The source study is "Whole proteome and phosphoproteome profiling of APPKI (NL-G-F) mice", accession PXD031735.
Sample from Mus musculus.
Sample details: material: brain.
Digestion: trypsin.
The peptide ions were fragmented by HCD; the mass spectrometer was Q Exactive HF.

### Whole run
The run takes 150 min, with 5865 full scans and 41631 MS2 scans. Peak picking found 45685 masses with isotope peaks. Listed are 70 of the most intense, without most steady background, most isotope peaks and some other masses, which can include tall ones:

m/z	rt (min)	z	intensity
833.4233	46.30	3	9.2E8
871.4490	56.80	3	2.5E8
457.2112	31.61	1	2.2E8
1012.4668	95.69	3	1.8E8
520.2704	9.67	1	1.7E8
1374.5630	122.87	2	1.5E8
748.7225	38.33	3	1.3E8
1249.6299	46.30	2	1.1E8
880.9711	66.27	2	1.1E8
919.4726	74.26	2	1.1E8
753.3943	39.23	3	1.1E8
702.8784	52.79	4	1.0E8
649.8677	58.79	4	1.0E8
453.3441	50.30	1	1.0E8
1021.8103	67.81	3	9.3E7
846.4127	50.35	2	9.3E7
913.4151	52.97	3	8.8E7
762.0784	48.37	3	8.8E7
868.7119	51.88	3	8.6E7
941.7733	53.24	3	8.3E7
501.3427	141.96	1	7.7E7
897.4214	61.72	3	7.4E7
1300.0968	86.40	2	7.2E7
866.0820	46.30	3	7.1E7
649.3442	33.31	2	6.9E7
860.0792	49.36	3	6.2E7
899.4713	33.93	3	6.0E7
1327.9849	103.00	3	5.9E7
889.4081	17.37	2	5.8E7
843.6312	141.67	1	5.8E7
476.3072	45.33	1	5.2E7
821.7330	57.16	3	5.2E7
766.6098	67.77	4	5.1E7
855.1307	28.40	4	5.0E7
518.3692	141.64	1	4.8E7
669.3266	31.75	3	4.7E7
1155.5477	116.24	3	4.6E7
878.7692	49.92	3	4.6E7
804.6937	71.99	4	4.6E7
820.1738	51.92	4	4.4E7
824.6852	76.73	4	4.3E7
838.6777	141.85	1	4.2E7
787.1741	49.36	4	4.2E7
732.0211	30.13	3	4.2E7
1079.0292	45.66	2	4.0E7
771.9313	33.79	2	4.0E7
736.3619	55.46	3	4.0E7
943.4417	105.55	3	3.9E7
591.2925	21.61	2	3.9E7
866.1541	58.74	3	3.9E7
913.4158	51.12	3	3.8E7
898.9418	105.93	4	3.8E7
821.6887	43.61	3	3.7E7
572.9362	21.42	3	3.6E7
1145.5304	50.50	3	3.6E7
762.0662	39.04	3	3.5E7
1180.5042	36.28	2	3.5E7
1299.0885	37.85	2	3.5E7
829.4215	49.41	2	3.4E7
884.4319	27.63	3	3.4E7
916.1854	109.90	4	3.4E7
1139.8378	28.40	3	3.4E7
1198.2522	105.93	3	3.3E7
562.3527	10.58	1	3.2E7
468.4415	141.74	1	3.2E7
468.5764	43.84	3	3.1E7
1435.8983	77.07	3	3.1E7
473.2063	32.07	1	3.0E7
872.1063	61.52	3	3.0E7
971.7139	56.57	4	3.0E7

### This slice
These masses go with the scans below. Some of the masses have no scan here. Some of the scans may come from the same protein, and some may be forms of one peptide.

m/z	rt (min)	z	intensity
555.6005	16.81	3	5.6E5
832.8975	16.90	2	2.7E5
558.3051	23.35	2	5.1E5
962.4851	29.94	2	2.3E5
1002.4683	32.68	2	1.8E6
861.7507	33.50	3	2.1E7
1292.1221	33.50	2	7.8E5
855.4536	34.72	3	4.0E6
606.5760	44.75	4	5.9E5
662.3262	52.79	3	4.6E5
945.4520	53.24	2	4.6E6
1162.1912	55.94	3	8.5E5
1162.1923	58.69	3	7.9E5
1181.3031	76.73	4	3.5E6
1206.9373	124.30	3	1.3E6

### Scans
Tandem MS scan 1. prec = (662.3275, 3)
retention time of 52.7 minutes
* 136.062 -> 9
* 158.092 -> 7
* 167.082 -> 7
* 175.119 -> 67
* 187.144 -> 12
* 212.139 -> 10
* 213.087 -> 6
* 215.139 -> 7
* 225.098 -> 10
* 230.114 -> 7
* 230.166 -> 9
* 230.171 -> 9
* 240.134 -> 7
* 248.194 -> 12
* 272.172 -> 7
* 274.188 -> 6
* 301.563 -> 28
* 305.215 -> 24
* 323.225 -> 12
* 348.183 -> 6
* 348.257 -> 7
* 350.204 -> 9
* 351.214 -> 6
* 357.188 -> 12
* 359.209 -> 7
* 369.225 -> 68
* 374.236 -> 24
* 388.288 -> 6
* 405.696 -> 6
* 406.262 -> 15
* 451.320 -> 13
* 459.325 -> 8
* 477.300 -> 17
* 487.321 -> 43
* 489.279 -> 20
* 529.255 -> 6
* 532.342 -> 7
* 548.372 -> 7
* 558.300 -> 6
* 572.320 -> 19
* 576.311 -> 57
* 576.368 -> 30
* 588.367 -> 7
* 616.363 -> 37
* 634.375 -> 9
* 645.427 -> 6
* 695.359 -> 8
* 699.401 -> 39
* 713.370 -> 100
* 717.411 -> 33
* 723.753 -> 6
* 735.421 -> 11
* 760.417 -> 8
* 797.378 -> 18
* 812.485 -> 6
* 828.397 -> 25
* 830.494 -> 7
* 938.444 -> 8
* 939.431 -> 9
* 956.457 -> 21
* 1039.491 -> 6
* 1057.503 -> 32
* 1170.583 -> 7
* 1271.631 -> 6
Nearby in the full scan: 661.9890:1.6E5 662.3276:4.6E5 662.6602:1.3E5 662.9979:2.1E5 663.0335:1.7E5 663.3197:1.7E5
Possible sequences:
1. [TMTpro]-S[Phospho]LETLTQDHSNTVR	very high
From: Sodium leak channel NALCN (Nalcn, Q8BXR5)
Peak labels:
175.119 → y1 +R
274.188 → y2 +V
489.279 → y4 +NT
576.311 → y5 +S
713.370 → y6 +H
357.188 → y6^2
828.397 → y7 +D
956.457 → y8 +Q
1057.503 → y9 +T
529.255 → y9^2
1170.583 → y10 +L
1271.631 → y11 +T
158.092 → y1-NH3
558.300 → y5-H2O
695.359 → y6-H2O
348.183 → y6-H2O^2
405.696 → y7-H2O^2
938.444 → y8-H2O
939.431 → y8-NH3
1039.491 → y9-H2O
487.321 → b2-H3PO4
616.363 → b3-H3PO4
717.411 → b4-H3PO4
797.378 → b4-H2O
830.494 → b5-H3PO4
187.144 → internal TL-CO
215.139 → internal TL
225.098 → internal HS
230.114 → internal TQ
305.215 → whole tag

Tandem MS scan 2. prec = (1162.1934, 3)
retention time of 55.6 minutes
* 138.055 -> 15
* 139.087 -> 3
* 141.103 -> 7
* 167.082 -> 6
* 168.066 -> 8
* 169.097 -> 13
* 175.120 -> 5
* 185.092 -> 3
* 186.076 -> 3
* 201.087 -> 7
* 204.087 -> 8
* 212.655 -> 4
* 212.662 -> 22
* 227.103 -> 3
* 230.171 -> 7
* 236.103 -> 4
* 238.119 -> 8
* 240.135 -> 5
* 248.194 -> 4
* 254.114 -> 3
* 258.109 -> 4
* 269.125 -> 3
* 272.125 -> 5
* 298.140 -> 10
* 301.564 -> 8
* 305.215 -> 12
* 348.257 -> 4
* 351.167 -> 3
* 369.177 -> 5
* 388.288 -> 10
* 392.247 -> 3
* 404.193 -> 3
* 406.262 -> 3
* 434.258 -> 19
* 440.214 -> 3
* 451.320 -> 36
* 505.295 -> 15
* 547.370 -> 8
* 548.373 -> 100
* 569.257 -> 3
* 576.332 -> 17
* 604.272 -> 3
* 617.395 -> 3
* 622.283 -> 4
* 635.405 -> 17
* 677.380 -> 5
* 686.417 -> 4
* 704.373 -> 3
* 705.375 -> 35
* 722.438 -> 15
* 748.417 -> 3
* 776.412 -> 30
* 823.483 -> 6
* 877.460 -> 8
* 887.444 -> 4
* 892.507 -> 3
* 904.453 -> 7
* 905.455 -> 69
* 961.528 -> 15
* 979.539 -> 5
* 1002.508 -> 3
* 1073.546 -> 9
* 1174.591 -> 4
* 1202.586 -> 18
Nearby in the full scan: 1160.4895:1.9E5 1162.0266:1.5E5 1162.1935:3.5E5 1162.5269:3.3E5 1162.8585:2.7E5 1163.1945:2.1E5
Possible sequences:
1. [TMTpro]-EAAEAEPAEPSS[Phospho]PAAEAEGASASS[Phospho]TSSPK[TMTpro]	low
2. [TMTpro]-EAAEAEPAEPSS[Phospho]PAAEAEGASAS[Phospho]STSSPK[TMTpro]	very low
3. [TMTpro]-EAAEAEPAEPSSPAAEAEGAS[Phospho]ASS[Phospho]TSSPK[TMTpro]	very low
4. [TMTpro]-EAAEAEPAEPS[Phospho]SPAAEAEGASASS[Phospho]TSSPK[TMTpro]	very low
From: Myristoylated alanine-rich C-kinase substrate (Marcks, P26645)
Peak labels for the first candidate:
451.320 → y1 +K[TMTpro]
548.373 → y2 +P
635.405 → y3 +S
722.438 → y4 +S
823.483 → y5 +T
434.258 → b1 +[TMTpro]-E
505.295 → b2 +A
576.332 → b3 +A
705.375 → b4 +E
776.412 → b5 +A
905.455 → b6 +E
1002.508 → b7 +P
1073.546 → b8 +A
1202.586 → b9 +E
617.395 → y3-H2O
892.507 → y6-H3PO4
979.539 → y7-H3PO4
887.444 → b6-H2O
406.262 → a1
677.380 → a4
748.417 → a5
877.460 → a6
1174.591 → a9
141.103 → internal PA-CO
167.082 → internal PS-H2O
169.097 → internal PA
185.092 → internal PS
201.087 → internal AE
227.103 → internal EP
240.135 → internal PAA
254.114 → internal AAE-H2O
258.109 → internal AEG
272.125 → internal AAE
298.140 → internal AEP
369.177 → internal AEPA
440.214 → internal PAAEA
569.257 → internal PAAEAE
305.215 → whole tag

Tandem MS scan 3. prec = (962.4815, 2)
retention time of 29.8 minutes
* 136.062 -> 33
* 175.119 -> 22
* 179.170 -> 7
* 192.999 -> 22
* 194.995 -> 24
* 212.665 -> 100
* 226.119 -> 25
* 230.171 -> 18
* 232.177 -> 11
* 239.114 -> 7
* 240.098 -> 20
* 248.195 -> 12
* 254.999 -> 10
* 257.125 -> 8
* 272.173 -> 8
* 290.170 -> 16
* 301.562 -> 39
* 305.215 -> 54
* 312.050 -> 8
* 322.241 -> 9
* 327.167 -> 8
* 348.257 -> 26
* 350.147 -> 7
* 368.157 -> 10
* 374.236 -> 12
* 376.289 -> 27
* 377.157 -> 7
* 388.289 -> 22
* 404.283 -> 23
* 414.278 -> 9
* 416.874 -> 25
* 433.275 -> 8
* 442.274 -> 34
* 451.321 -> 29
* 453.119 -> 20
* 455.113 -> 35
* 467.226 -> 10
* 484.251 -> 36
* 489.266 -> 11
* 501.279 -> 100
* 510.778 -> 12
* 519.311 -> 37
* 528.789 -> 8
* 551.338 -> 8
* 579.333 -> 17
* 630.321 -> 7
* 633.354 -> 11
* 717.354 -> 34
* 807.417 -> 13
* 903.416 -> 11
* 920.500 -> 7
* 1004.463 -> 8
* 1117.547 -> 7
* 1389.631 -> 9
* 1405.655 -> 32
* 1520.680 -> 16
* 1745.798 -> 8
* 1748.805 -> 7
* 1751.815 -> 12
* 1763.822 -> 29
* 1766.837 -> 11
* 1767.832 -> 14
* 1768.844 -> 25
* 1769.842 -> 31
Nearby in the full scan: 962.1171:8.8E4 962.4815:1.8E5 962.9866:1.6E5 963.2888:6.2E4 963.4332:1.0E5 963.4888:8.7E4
Possible sequences:
1. [TMTpro]-VDNSSLTGESEPQTR	very high
From: Sodium/potassium-transporting ATPase subunit alpha-1 (Atp1a1, Q8VDN2) (or a close relative)
Peak labels:
175.119 → y1 +R
501.279 → y4 +PQT
630.321 → y5 +E
717.354 → y6 +S
903.416 → y8 +GE
1004.463 → y9 +T
1117.547 → y10 +L
1405.655 → y13 +NSS
1520.680 → y14 +D
404.283 → b1 +[TMTpro]-V
519.311 → b2 +D
633.354 → b3 +N
807.417 → b5 +SS
920.500 → b6 +L
484.251 → y4-NH3
376.289 → a1
327.167 → internal PQT
305.215 → whole tag

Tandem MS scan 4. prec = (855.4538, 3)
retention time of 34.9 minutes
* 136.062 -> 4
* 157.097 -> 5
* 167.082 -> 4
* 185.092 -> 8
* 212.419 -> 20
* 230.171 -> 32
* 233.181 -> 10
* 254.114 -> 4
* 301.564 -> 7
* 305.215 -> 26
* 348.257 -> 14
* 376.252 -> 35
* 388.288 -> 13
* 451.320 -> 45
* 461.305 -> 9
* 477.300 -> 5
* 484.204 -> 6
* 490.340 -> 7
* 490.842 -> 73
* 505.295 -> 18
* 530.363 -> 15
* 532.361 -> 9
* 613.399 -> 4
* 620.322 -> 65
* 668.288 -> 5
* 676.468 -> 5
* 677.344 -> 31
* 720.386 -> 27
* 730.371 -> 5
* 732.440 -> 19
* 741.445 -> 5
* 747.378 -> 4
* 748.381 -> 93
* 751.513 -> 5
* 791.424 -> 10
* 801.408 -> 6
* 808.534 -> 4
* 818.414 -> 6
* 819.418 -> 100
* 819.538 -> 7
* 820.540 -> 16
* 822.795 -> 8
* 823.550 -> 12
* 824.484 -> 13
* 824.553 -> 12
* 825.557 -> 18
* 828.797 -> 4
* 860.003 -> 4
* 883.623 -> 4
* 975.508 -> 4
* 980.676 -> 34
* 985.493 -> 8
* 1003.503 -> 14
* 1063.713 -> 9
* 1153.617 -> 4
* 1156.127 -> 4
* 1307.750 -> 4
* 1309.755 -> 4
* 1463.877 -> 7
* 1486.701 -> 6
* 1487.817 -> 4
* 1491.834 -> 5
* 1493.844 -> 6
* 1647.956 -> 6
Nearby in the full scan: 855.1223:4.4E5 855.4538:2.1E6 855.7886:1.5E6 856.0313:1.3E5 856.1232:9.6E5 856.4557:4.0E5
Possible sequences:
1. [TMTpro]-AEDGAAPSPSSET[Phospho]PK[TMTpro]K[TMTpro]	very high
From: Myristoylated alanine-rich C-kinase substrate (Marcks, P26645)
Peak labels:
451.320 → y1 +K[TMTpro]
883.623 → y2 +K[TMTpro]
980.676 → y3 +P
490.842 → y3^2
376.252 → b1 +[TMTpro]-A
505.295 → b2 +E
620.322 → b3 +D
677.344 → b4 +G
748.381 → b5 +A
819.418 → b6 +A
1003.503 → b8 +PS
1063.713 → y4-H3PO4
532.361 → y4-H3PO4^2
1463.877 → y8-H3PO4
732.440 → y8-H3PO4^2
1647.956 → y10-H3PO4
824.484 → y10-H3PO4^2
860.003 → y11-H3PO4^2
730.371 → b5-H2O
801.408 → b6-H2O
985.493 → b8-H2O
1486.701 → b13-H3PO4
348.257 → a1
477.300 → a2
720.386 → a5
791.424 → a6
975.508 → a8
822.795 → precursor-H3PO4^3
157.097 → internal PS-CO
167.082 → internal PS-H2O
185.092 → internal PS
530.363 → internal PK[TMTpro]
305.215 → whole tag

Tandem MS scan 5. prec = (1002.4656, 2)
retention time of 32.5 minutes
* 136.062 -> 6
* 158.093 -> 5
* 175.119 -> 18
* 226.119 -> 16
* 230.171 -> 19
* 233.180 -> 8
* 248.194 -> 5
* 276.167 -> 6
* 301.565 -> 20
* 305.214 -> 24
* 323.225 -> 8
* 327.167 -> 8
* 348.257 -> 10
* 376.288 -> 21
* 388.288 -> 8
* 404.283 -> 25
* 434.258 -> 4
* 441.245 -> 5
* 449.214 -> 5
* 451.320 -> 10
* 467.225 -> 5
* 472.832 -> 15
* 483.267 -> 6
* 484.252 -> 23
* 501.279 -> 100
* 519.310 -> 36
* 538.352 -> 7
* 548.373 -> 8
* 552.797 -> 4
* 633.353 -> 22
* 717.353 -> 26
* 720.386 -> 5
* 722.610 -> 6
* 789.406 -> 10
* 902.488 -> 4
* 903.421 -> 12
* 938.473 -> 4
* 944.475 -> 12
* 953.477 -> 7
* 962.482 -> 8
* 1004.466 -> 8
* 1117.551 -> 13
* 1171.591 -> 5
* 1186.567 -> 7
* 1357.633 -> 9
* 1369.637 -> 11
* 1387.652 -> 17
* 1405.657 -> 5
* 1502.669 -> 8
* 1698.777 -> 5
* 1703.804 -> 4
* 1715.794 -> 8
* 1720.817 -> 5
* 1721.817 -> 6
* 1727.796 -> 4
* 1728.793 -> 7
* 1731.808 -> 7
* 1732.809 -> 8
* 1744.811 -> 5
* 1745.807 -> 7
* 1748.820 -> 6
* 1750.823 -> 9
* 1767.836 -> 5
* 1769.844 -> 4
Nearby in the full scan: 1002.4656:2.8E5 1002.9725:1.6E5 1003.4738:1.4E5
Against scan 3, this peptide measures about 79.97 Da heavier. Recurring here: that scan's b2, b3, y1, y4, y6, y8, y9 and y10.
Possible sequences:
1. [TMTpro]-VDNSS[Phospho]LTGESEPQTR	very high
From: Sodium/potassium-transporting ATPase subunit alpha-1 (Atp1a1, Q8VDN2) (or a close relative)
Peak labels:
175.119 → y1 +R
276.167 → y2 +T
501.279 → y4 +PQ
717.353 → y6 +SE
903.421 → y8 +GE
1004.466 → y9 +T
1117.551 → y10 +L
404.283 → b1 +[TMTpro]-V
519.310 → b2 +D
633.353 → b3 +N
720.386 → b4 +S
158.093 → y1-NH3
483.267 → y4-H2O
484.252 → y4-NH3
1186.567 → y11-H3PO4
1387.652 → y13-H3PO4
1502.669 → y14-H3PO4
789.406 → b5-H3PO4
902.488 → b6-H3PO4
376.288 → a1
953.477 → precursor-H3PO4^2
226.119 → internal PQ
327.167 → internal PQT
305.214 → whole tag

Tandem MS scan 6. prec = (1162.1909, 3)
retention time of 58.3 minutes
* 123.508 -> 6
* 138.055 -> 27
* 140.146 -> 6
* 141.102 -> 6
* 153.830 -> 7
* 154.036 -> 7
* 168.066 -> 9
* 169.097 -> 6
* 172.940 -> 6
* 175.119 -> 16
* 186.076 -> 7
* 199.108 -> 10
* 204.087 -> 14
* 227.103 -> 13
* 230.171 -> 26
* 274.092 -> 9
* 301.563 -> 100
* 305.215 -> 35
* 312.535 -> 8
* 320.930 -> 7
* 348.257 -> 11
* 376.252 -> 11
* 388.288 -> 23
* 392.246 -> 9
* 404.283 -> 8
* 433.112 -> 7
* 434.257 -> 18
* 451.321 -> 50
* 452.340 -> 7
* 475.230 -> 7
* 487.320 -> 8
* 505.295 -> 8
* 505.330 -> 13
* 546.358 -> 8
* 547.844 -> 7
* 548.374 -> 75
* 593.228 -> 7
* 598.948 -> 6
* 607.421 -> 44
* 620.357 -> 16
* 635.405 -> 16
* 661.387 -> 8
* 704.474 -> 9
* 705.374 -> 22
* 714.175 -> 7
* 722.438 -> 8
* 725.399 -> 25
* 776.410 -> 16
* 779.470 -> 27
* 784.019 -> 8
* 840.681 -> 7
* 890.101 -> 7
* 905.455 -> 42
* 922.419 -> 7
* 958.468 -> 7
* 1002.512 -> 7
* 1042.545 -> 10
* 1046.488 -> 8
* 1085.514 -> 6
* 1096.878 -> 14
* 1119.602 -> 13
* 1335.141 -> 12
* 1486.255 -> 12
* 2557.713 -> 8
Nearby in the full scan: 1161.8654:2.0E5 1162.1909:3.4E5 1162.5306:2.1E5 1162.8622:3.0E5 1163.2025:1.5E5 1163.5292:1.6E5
Possible sequences:
1. [TMTpro]-EAAEAEPAEPSSPAAEAEGASAS[Phospho]S[Phospho]TSSPK[TMTpro]	very low
2. [TMTpro]-EAAEAEPAEPSSPAAEAEGASASS[Phospho]T[Phospho]SSPK[TMTpro]	very low
3. [TMTpro]-EAAEAEPAEPSSPAAEAEGASAS[Phospho]ST[Phospho]SSPK[TMTpro]	very low
4. [TMTpro]-EAAEAEPAEPSSPAAEAEGAS[Phospho]ASS[Phospho]TSSPK[TMTpro]	very low
From: Myristoylated alanine-rich C-kinase substrate (Marcks, P26645), if the peptide is right
Peak labels for the first candidate:
451.321 → y1 +K[TMTpro]
548.374 → y2 +P
635.405 → y3 +S
722.438 → y4 +S
434.257 → b1 +[TMTpro]-E
505.295 → b2 +A
705.374 → b4 +AE
776.410 → b5 +A
905.455 → b6 +E
1002.512 → b7 +P
305.215 → whole tag

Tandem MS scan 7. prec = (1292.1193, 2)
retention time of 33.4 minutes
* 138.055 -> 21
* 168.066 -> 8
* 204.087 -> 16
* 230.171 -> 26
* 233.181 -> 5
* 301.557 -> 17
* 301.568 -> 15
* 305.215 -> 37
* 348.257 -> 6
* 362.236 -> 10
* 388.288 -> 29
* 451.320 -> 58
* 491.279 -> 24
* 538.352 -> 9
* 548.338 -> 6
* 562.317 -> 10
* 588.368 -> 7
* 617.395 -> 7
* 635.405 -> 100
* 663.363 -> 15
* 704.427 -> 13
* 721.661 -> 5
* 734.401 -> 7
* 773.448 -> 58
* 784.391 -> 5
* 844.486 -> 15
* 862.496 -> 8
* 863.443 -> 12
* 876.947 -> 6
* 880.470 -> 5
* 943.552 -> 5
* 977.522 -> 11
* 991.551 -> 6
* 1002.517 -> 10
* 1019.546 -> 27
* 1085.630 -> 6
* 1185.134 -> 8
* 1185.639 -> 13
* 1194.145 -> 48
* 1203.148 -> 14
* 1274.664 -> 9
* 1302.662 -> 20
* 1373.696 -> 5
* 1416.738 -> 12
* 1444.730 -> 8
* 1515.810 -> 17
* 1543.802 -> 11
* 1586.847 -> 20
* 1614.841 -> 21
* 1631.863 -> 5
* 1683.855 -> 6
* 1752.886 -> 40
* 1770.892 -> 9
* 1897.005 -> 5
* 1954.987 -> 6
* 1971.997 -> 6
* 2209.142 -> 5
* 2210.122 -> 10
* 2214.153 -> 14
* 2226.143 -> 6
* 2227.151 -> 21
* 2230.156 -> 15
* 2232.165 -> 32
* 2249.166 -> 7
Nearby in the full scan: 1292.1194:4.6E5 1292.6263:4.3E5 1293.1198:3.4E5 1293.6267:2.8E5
Possible sequences:
1. [TMTpro]-GEATAERPGEAAVAS[Phospho]S[Phospho]PSK[TMTpro]	very high
From: Myristoylated alanine-rich C-kinase substrate (Marcks, P26645)
Peak labels:
451.320 → y1 +K[TMTpro]
538.352 → y2 +S
635.405 → y3 +P
362.236 → b1 +[TMTpro]-G
491.279 → b2 +E
562.317 → b3 +A
663.363 → b4 +T
734.401 → b5 +A
863.443 → b6 +E
1019.546 → b7 +R
1302.662 → b10 +PGE
1373.696 → b11 +A
1444.730 → b12 +A
1543.802 → b13 +V
1614.841 → b14 +A
617.395 → y3-H2O
704.427 → y4-H3PO4
784.391 → y4-H2O
1002.517 → b7-NH3
1683.855 → b15-H3PO4
991.551 → a7
1274.664 → a10
1416.738 → a12
1515.810 → a13
1586.847 → a14
305.215 → whole tag

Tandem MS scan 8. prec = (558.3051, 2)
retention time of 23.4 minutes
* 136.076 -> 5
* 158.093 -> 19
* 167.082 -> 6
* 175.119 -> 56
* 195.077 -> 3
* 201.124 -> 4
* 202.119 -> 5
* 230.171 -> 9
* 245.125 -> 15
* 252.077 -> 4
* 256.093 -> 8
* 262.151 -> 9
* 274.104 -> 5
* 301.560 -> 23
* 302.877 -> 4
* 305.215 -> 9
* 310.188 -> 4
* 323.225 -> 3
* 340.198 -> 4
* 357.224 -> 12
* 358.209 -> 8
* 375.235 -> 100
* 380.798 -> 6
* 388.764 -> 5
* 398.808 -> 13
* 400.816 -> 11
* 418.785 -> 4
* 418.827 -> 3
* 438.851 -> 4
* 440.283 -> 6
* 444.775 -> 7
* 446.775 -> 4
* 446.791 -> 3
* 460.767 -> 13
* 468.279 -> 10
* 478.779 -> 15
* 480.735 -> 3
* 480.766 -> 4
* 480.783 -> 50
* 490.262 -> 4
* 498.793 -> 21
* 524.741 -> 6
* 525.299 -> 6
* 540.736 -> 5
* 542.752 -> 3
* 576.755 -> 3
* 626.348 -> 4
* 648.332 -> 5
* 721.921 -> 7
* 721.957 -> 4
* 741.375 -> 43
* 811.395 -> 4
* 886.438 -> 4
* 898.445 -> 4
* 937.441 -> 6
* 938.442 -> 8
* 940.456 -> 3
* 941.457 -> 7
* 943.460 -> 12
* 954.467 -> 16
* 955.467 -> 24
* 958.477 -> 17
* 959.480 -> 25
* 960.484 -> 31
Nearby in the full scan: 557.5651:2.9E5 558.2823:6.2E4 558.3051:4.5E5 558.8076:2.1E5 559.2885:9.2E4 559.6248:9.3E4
Possible sequences:
1. [TMTpro]-YGTDLSR	very high
From: Sodium/potassium-transporting ATPase subunit alpha-1 (Atp1a1, Q8VDN2)
Peak labels:
175.119 → y1 +R
262.151 → y2 +S
375.235 → y3 +L
490.262 → y4 +D
648.332 → y6 +GT
468.279 → b1 +[TMTpro]-Y
525.299 → b2 +G
626.348 → b3 +T
741.375 → b4 +D
158.093 → y1-NH3
245.125 → y2-NH3
357.224 → y3-H2O
358.209 → y3-NH3
440.283 → a1
201.124 → internal LS
256.093 → internal GTD-H2O
274.104 → internal GTD
136.076 → immonium Y
305.215 → whole tag

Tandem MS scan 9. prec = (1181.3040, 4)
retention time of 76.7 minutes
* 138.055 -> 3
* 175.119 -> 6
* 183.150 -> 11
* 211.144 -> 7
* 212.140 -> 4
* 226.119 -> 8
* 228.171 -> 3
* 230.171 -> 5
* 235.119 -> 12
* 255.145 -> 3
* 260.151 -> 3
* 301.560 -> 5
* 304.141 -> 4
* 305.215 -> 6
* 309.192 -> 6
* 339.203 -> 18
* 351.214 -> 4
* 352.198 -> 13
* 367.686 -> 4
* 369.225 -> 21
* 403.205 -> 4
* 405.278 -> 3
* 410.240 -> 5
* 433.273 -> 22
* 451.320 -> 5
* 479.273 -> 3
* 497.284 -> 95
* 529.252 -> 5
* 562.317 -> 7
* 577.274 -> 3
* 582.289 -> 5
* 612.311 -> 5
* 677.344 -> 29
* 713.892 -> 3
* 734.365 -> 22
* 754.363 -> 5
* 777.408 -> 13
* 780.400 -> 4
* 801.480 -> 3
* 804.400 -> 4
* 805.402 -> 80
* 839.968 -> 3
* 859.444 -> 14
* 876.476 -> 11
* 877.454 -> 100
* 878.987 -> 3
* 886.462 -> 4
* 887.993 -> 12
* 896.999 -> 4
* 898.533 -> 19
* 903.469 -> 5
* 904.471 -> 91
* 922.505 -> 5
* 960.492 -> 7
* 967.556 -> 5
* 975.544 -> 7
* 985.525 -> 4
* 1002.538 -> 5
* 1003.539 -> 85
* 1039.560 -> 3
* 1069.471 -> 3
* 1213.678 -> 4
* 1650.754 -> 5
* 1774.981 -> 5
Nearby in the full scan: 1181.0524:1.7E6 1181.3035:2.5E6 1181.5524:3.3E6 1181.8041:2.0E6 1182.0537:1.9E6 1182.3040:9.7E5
Possible sequences: no peptide assigned

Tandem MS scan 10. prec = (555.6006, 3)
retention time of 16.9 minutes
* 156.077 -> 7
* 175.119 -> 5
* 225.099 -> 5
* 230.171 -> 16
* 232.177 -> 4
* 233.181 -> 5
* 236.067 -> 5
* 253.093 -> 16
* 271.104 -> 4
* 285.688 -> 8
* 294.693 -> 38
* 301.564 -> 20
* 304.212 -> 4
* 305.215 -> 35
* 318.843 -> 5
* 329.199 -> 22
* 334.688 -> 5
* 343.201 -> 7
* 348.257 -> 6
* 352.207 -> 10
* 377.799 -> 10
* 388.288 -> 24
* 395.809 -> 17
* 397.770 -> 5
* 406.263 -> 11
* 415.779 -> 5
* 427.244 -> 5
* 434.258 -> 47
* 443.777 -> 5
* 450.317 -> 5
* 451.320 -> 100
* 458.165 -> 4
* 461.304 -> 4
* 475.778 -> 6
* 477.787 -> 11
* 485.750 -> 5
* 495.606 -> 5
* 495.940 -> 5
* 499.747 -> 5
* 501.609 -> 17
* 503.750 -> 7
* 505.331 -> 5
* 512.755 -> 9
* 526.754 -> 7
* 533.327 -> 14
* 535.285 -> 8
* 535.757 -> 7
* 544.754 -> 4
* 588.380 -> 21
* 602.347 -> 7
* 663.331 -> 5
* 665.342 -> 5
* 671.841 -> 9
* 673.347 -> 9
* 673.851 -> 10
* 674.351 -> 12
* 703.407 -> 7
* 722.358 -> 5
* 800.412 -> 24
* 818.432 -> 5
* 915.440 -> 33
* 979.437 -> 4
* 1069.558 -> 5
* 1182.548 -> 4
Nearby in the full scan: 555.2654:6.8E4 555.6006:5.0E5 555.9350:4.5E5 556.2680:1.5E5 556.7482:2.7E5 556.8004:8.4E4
Possible sequences:
1. [TMTpro]-EVS[Phospho]M[Oxidation]DDHK[TMTpro]	very high
From: Sodium/potassium-transporting ATPase subunit alpha-1 (Atp1a1, Q8VDN2)
Peak labels:
451.320 → y1 +K[TMTpro]
588.380 → y2 +H
294.693 → y2^2
703.407 → y3 +D
352.207 → y3^2
818.432 → y4 +D
434.258 → b1 +[TMTpro]-E
533.327 → b2 +V
343.201 → y3-H2O^2
602.347 → b3-H3PO4
979.437 → b6-H3PO4
406.263 → a1
505.331 → a2
225.099 → internal DH-CO
253.093 → internal DH
305.215 → whole tag

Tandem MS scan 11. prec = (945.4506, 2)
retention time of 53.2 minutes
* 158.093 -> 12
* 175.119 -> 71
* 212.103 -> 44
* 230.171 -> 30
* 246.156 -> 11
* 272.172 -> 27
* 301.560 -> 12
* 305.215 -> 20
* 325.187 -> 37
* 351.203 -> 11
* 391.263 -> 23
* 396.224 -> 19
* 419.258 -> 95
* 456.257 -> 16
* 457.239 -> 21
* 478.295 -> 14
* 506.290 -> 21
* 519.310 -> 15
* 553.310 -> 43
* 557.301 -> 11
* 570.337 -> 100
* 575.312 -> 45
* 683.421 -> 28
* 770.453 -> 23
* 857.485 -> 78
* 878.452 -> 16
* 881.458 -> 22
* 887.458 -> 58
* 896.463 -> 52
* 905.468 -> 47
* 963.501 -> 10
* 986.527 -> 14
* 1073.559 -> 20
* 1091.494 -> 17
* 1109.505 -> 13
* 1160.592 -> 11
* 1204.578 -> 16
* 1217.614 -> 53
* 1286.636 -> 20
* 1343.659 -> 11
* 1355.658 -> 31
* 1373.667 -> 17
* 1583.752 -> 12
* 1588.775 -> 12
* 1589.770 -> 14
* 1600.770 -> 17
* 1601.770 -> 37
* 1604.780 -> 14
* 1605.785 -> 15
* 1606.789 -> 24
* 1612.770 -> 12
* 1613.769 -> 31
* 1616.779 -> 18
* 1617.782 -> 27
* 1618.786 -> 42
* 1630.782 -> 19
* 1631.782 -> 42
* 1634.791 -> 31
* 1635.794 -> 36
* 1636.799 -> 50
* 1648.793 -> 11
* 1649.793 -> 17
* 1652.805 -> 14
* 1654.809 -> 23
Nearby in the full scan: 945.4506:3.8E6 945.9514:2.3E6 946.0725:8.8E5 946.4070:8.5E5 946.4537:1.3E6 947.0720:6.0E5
Possible sequences:
1. [TMTpro]-NSS[Phospho]GSSESSLPNLAR	very high
From: AP2-associated protein kinase 1 (Aak1, Q3UHJ0)
Peak labels:
175.119 → y1 +R
246.156 → y2 +A
570.337 → y5 +PNL
683.421 → y6 +L
770.453 → y7 +S
857.485 → y8 +S
986.527 → y9 +E
1073.559 → y10 +S
1160.592 → y11 +S
1217.614 → y12 +G
419.258 → b1 +[TMTpro]-N
506.290 → b2 +S
158.093 → y1-NH3
456.257 → y4-NH3
553.310 → y5-NH3
1286.636 → y13-H3PO4
1373.667 → y14-H3PO4
575.312 → b3-H3PO4
1109.505 → b9-H3PO4
391.263 → a1
478.295 → a2
896.463 → precursor-H3PO4^2
212.103 → internal PN
325.187 → internal LPN
396.224 → internal PNLA
305.215 → whole tag

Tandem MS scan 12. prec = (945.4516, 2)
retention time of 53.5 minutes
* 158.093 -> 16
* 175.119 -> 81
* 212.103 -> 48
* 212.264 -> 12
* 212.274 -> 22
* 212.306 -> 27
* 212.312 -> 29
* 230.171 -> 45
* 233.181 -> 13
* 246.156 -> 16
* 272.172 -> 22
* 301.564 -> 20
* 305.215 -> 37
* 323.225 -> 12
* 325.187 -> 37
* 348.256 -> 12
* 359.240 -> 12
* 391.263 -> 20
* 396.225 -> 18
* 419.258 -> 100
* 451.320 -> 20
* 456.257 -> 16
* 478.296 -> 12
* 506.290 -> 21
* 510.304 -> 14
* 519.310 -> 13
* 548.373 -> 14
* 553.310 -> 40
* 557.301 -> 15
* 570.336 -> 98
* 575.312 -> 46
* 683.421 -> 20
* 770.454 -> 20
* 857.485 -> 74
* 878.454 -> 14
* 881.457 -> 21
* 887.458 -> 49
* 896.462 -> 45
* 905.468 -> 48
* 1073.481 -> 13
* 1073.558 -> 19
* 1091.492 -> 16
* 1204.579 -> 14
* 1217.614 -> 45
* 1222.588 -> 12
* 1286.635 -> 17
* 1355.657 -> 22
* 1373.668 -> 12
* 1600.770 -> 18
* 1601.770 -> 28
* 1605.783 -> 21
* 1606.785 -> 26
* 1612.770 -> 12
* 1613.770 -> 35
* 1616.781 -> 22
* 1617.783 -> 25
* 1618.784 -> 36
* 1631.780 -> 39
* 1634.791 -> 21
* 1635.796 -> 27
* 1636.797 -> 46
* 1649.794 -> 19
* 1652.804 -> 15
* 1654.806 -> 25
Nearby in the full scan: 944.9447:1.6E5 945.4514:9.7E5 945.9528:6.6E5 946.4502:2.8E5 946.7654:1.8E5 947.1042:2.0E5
The same precursor as scan 11 and at about the same time. Recurring here: scan 11's y1, y2, y5, y6, y7, y8, y10 and y12.
Possible sequences:
1. [TMTpro]-NSS[Phospho]GSSESSLPNLAR	high
From: AP2-associated protein kinase 1 (Aak1, Q3UHJ0)
Peak labels:
175.119 → y1 +R
246.156 → y2 +A
359.240 → y3 +L
570.336 → y5 +PN
683.421 → y6 +L
770.454 → y7 +S
857.485 → y8 +S
1073.558 → y10 +SE
1217.614 → y12 +GS
419.258 → b1 +[TMTpro]-N
506.290 → b2 +S
158.093 → y1-NH3
456.257 → y4-NH3
553.310 → y5-NH3
1286.635 → y13-H3PO4
1373.668 → y14-H3PO4
575.312 → b3-H3PO4
1222.588 → b10-H3PO4
391.263 → a1
478.296 → a2
896.462 → precursor-H3PO4^2
212.103 → internal PN
325.187 → internal LPN
396.225 → internal PNLA
305.215 → whole tag

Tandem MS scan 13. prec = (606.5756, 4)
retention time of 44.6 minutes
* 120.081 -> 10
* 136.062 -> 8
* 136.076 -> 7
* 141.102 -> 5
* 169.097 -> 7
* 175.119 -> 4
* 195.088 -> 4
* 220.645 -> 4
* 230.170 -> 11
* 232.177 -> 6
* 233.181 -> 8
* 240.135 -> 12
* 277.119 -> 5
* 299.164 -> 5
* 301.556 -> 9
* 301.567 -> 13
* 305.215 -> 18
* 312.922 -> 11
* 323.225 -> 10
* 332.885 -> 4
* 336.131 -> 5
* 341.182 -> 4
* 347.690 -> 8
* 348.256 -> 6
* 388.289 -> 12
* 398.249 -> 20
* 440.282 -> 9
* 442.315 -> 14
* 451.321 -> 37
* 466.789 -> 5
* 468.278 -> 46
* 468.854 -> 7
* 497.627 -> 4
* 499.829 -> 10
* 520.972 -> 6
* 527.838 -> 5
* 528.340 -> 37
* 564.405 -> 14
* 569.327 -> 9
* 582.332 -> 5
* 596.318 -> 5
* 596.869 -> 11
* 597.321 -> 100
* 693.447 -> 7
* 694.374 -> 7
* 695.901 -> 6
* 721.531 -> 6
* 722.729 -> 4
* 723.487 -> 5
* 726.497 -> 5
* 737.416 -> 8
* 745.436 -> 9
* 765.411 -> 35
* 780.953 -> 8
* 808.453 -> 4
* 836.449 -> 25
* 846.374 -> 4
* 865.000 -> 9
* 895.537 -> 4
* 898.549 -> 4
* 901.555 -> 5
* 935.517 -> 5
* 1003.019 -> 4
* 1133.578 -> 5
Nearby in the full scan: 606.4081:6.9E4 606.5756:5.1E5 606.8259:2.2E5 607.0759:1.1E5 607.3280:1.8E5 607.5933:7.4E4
Possible sequences:
1. [TMTpro]-YEPAAVS[Phospho]EHGDK[TMTpro]K[TMTpro]	very high
From: Sodium/potassium-transporting ATPase subunit alpha-1 (Atp1a1, Q8VDN2)
Peak labels:
451.321 → y1 +K[TMTpro]
442.315 → y2^2 +K[TMTpro]
499.829 → y3^2 +D
528.340 → y4^2 +G
596.869 → y5^2 +H
398.249 → y5^3
468.278 → b1 +[TMTpro]-Y
597.321 → b2 +E
694.374 → b3 +P
765.411 → b4 +A
836.449 → b5 +A
935.517 → b6 +V
695.901 → y7-H3PO4^2
745.436 → y8-H3PO4^2
780.953 → y9-H3PO4^2
865.000 → y11-H3PO4^2
1133.578 → b8-H3PO4
440.282 → a1
569.327 → a2
737.416 → a4
808.453 → a5
141.102 → internal PA-CO
169.097 → internal PA
195.088 → internal HG
240.135 → internal PAA
136.076 → immonium Y
305.215 → whole tag

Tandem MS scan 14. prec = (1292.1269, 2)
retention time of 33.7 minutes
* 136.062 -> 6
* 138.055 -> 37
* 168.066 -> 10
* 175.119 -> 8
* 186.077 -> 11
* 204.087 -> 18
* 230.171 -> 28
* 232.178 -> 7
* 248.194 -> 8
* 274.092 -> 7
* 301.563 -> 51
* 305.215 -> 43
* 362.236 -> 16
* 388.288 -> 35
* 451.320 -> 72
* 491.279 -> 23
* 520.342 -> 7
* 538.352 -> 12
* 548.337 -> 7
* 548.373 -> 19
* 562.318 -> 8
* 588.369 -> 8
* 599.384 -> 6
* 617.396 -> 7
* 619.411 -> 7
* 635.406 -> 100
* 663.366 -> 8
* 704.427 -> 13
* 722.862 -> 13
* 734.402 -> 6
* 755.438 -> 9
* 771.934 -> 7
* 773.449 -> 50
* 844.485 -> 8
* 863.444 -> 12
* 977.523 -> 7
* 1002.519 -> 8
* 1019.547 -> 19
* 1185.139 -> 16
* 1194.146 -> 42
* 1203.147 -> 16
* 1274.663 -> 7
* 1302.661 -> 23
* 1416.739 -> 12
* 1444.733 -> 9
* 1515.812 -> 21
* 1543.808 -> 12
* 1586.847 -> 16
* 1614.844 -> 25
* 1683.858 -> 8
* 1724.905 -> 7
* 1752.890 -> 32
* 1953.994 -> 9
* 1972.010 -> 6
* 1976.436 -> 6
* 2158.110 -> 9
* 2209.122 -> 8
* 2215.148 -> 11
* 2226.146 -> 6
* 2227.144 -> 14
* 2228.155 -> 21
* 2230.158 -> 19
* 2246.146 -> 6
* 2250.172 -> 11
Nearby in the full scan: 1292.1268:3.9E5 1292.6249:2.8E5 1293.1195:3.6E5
The same precursor as scan 7 and at about the same time. Recurring here: scan 7's b7, b10, b12, b13, b14, y1, y2 and y3.
Possible sequences:
1. [TMTpro]-GEATAERPGEAAVAS[Phospho]S[Phospho]PSK[TMTpro]	very high
From: Myristoylated alanine-rich C-kinase substrate (Marcks, P26645)
Peak labels:
451.320 → y1 +K[TMTpro]
538.352 → y2 +S
635.406 → y3 +P
362.236 → b1 +[TMTpro]-G
491.279 → b2 +E
562.318 → b3 +A
663.366 → b4 +T
734.402 → b5 +A
863.444 → b6 +E
1019.547 → b7 +R
1302.661 → b10 +PGE
1444.733 → b12 +AA
1543.808 → b13 +V
1614.844 → b14 +A
520.342 → y2-H2O
617.396 → y3-H2O
704.427 → y4-H3PO4
1002.519 → b7-NH3
1683.858 → b15-H3PO4
1274.663 → a10
1416.739 → a12
1515.812 → a13
1586.847 → a14
305.215 → whole tag

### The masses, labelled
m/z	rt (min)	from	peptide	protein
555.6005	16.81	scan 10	[TMTpro]-EVS[Phospho]M[Oxidation]DDHK[TMTpro]	Atp1a1
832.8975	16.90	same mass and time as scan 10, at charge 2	[TMTpro]-EVS[Phospho]M[Oxidation]DDHK[TMTpro]	Atp1a1
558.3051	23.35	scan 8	[TMTpro]-YGTDLSR	Atp1a1
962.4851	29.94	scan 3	[TMTpro]-VDNSSLTGESEPQTR	Atp1a1 (or a close relative)
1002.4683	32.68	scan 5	[TMTpro]-VDNSS[Phospho]LTGESEPQTR	Atp1a1 (or a close relative)
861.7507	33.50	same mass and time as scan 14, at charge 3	[TMTpro]-GEATAERPGEAAVAS[Phospho]S[Phospho]PSK[TMTpro]	Marcks
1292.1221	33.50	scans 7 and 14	[TMTpro]-GEATAERPGEAAVAS[Phospho]S[Phospho]PSK[TMTpro]	Marcks
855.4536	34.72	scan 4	[TMTpro]-AEDGAAPSPSSET[Phospho]PK[TMTpro]K[TMTpro]	Marcks
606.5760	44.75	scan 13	[TMTpro]-YEPAAVS[Phospho]EHGDK[TMTpro]K[TMTpro]	Atp1a1
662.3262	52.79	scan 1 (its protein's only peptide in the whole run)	[TMTpro]-S[Phospho]LETLTQDHSNTVR	Nalcn (rests on one peptide)
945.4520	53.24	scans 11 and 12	[TMTpro]-NSS[Phospho]GSSESSLPNLAR	Aak1
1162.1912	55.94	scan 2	[TMTpro]-EAAEAEPAEPSS[Phospho]PAAEAEGASASS[Phospho]TSSPK[TMTpro] (site uncertain)	Marcks
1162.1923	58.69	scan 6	[TMTpro]-EAAEAEPAEPSSPAAEAEGASAS[Phospho]S[Phospho]TSSPK[TMTpro] (only a guess)	Marcks, if the peptide is right
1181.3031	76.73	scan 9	unlabelled	-
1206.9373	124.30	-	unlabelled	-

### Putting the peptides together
- Scans 2, 4, 7 and 14: 3 peptides of Myristoylated alanine-rich C-kinase substrate (Marcks, P26645). These scans cover residues 12-30 and 102-146 of its 309 residues. Scan 6 may belong here too.
- Scans 3, 5, 8, 10 and 13: 4 peptides of Sodium/potassium-transporting ATPase subunit alpha-1 (Atp1a1, Q8VDN2). These scans cover residues 10-22, 38-45, 55-61 and 213-227 of its 1023 residues. 1 of the peptides could also come from a close relative.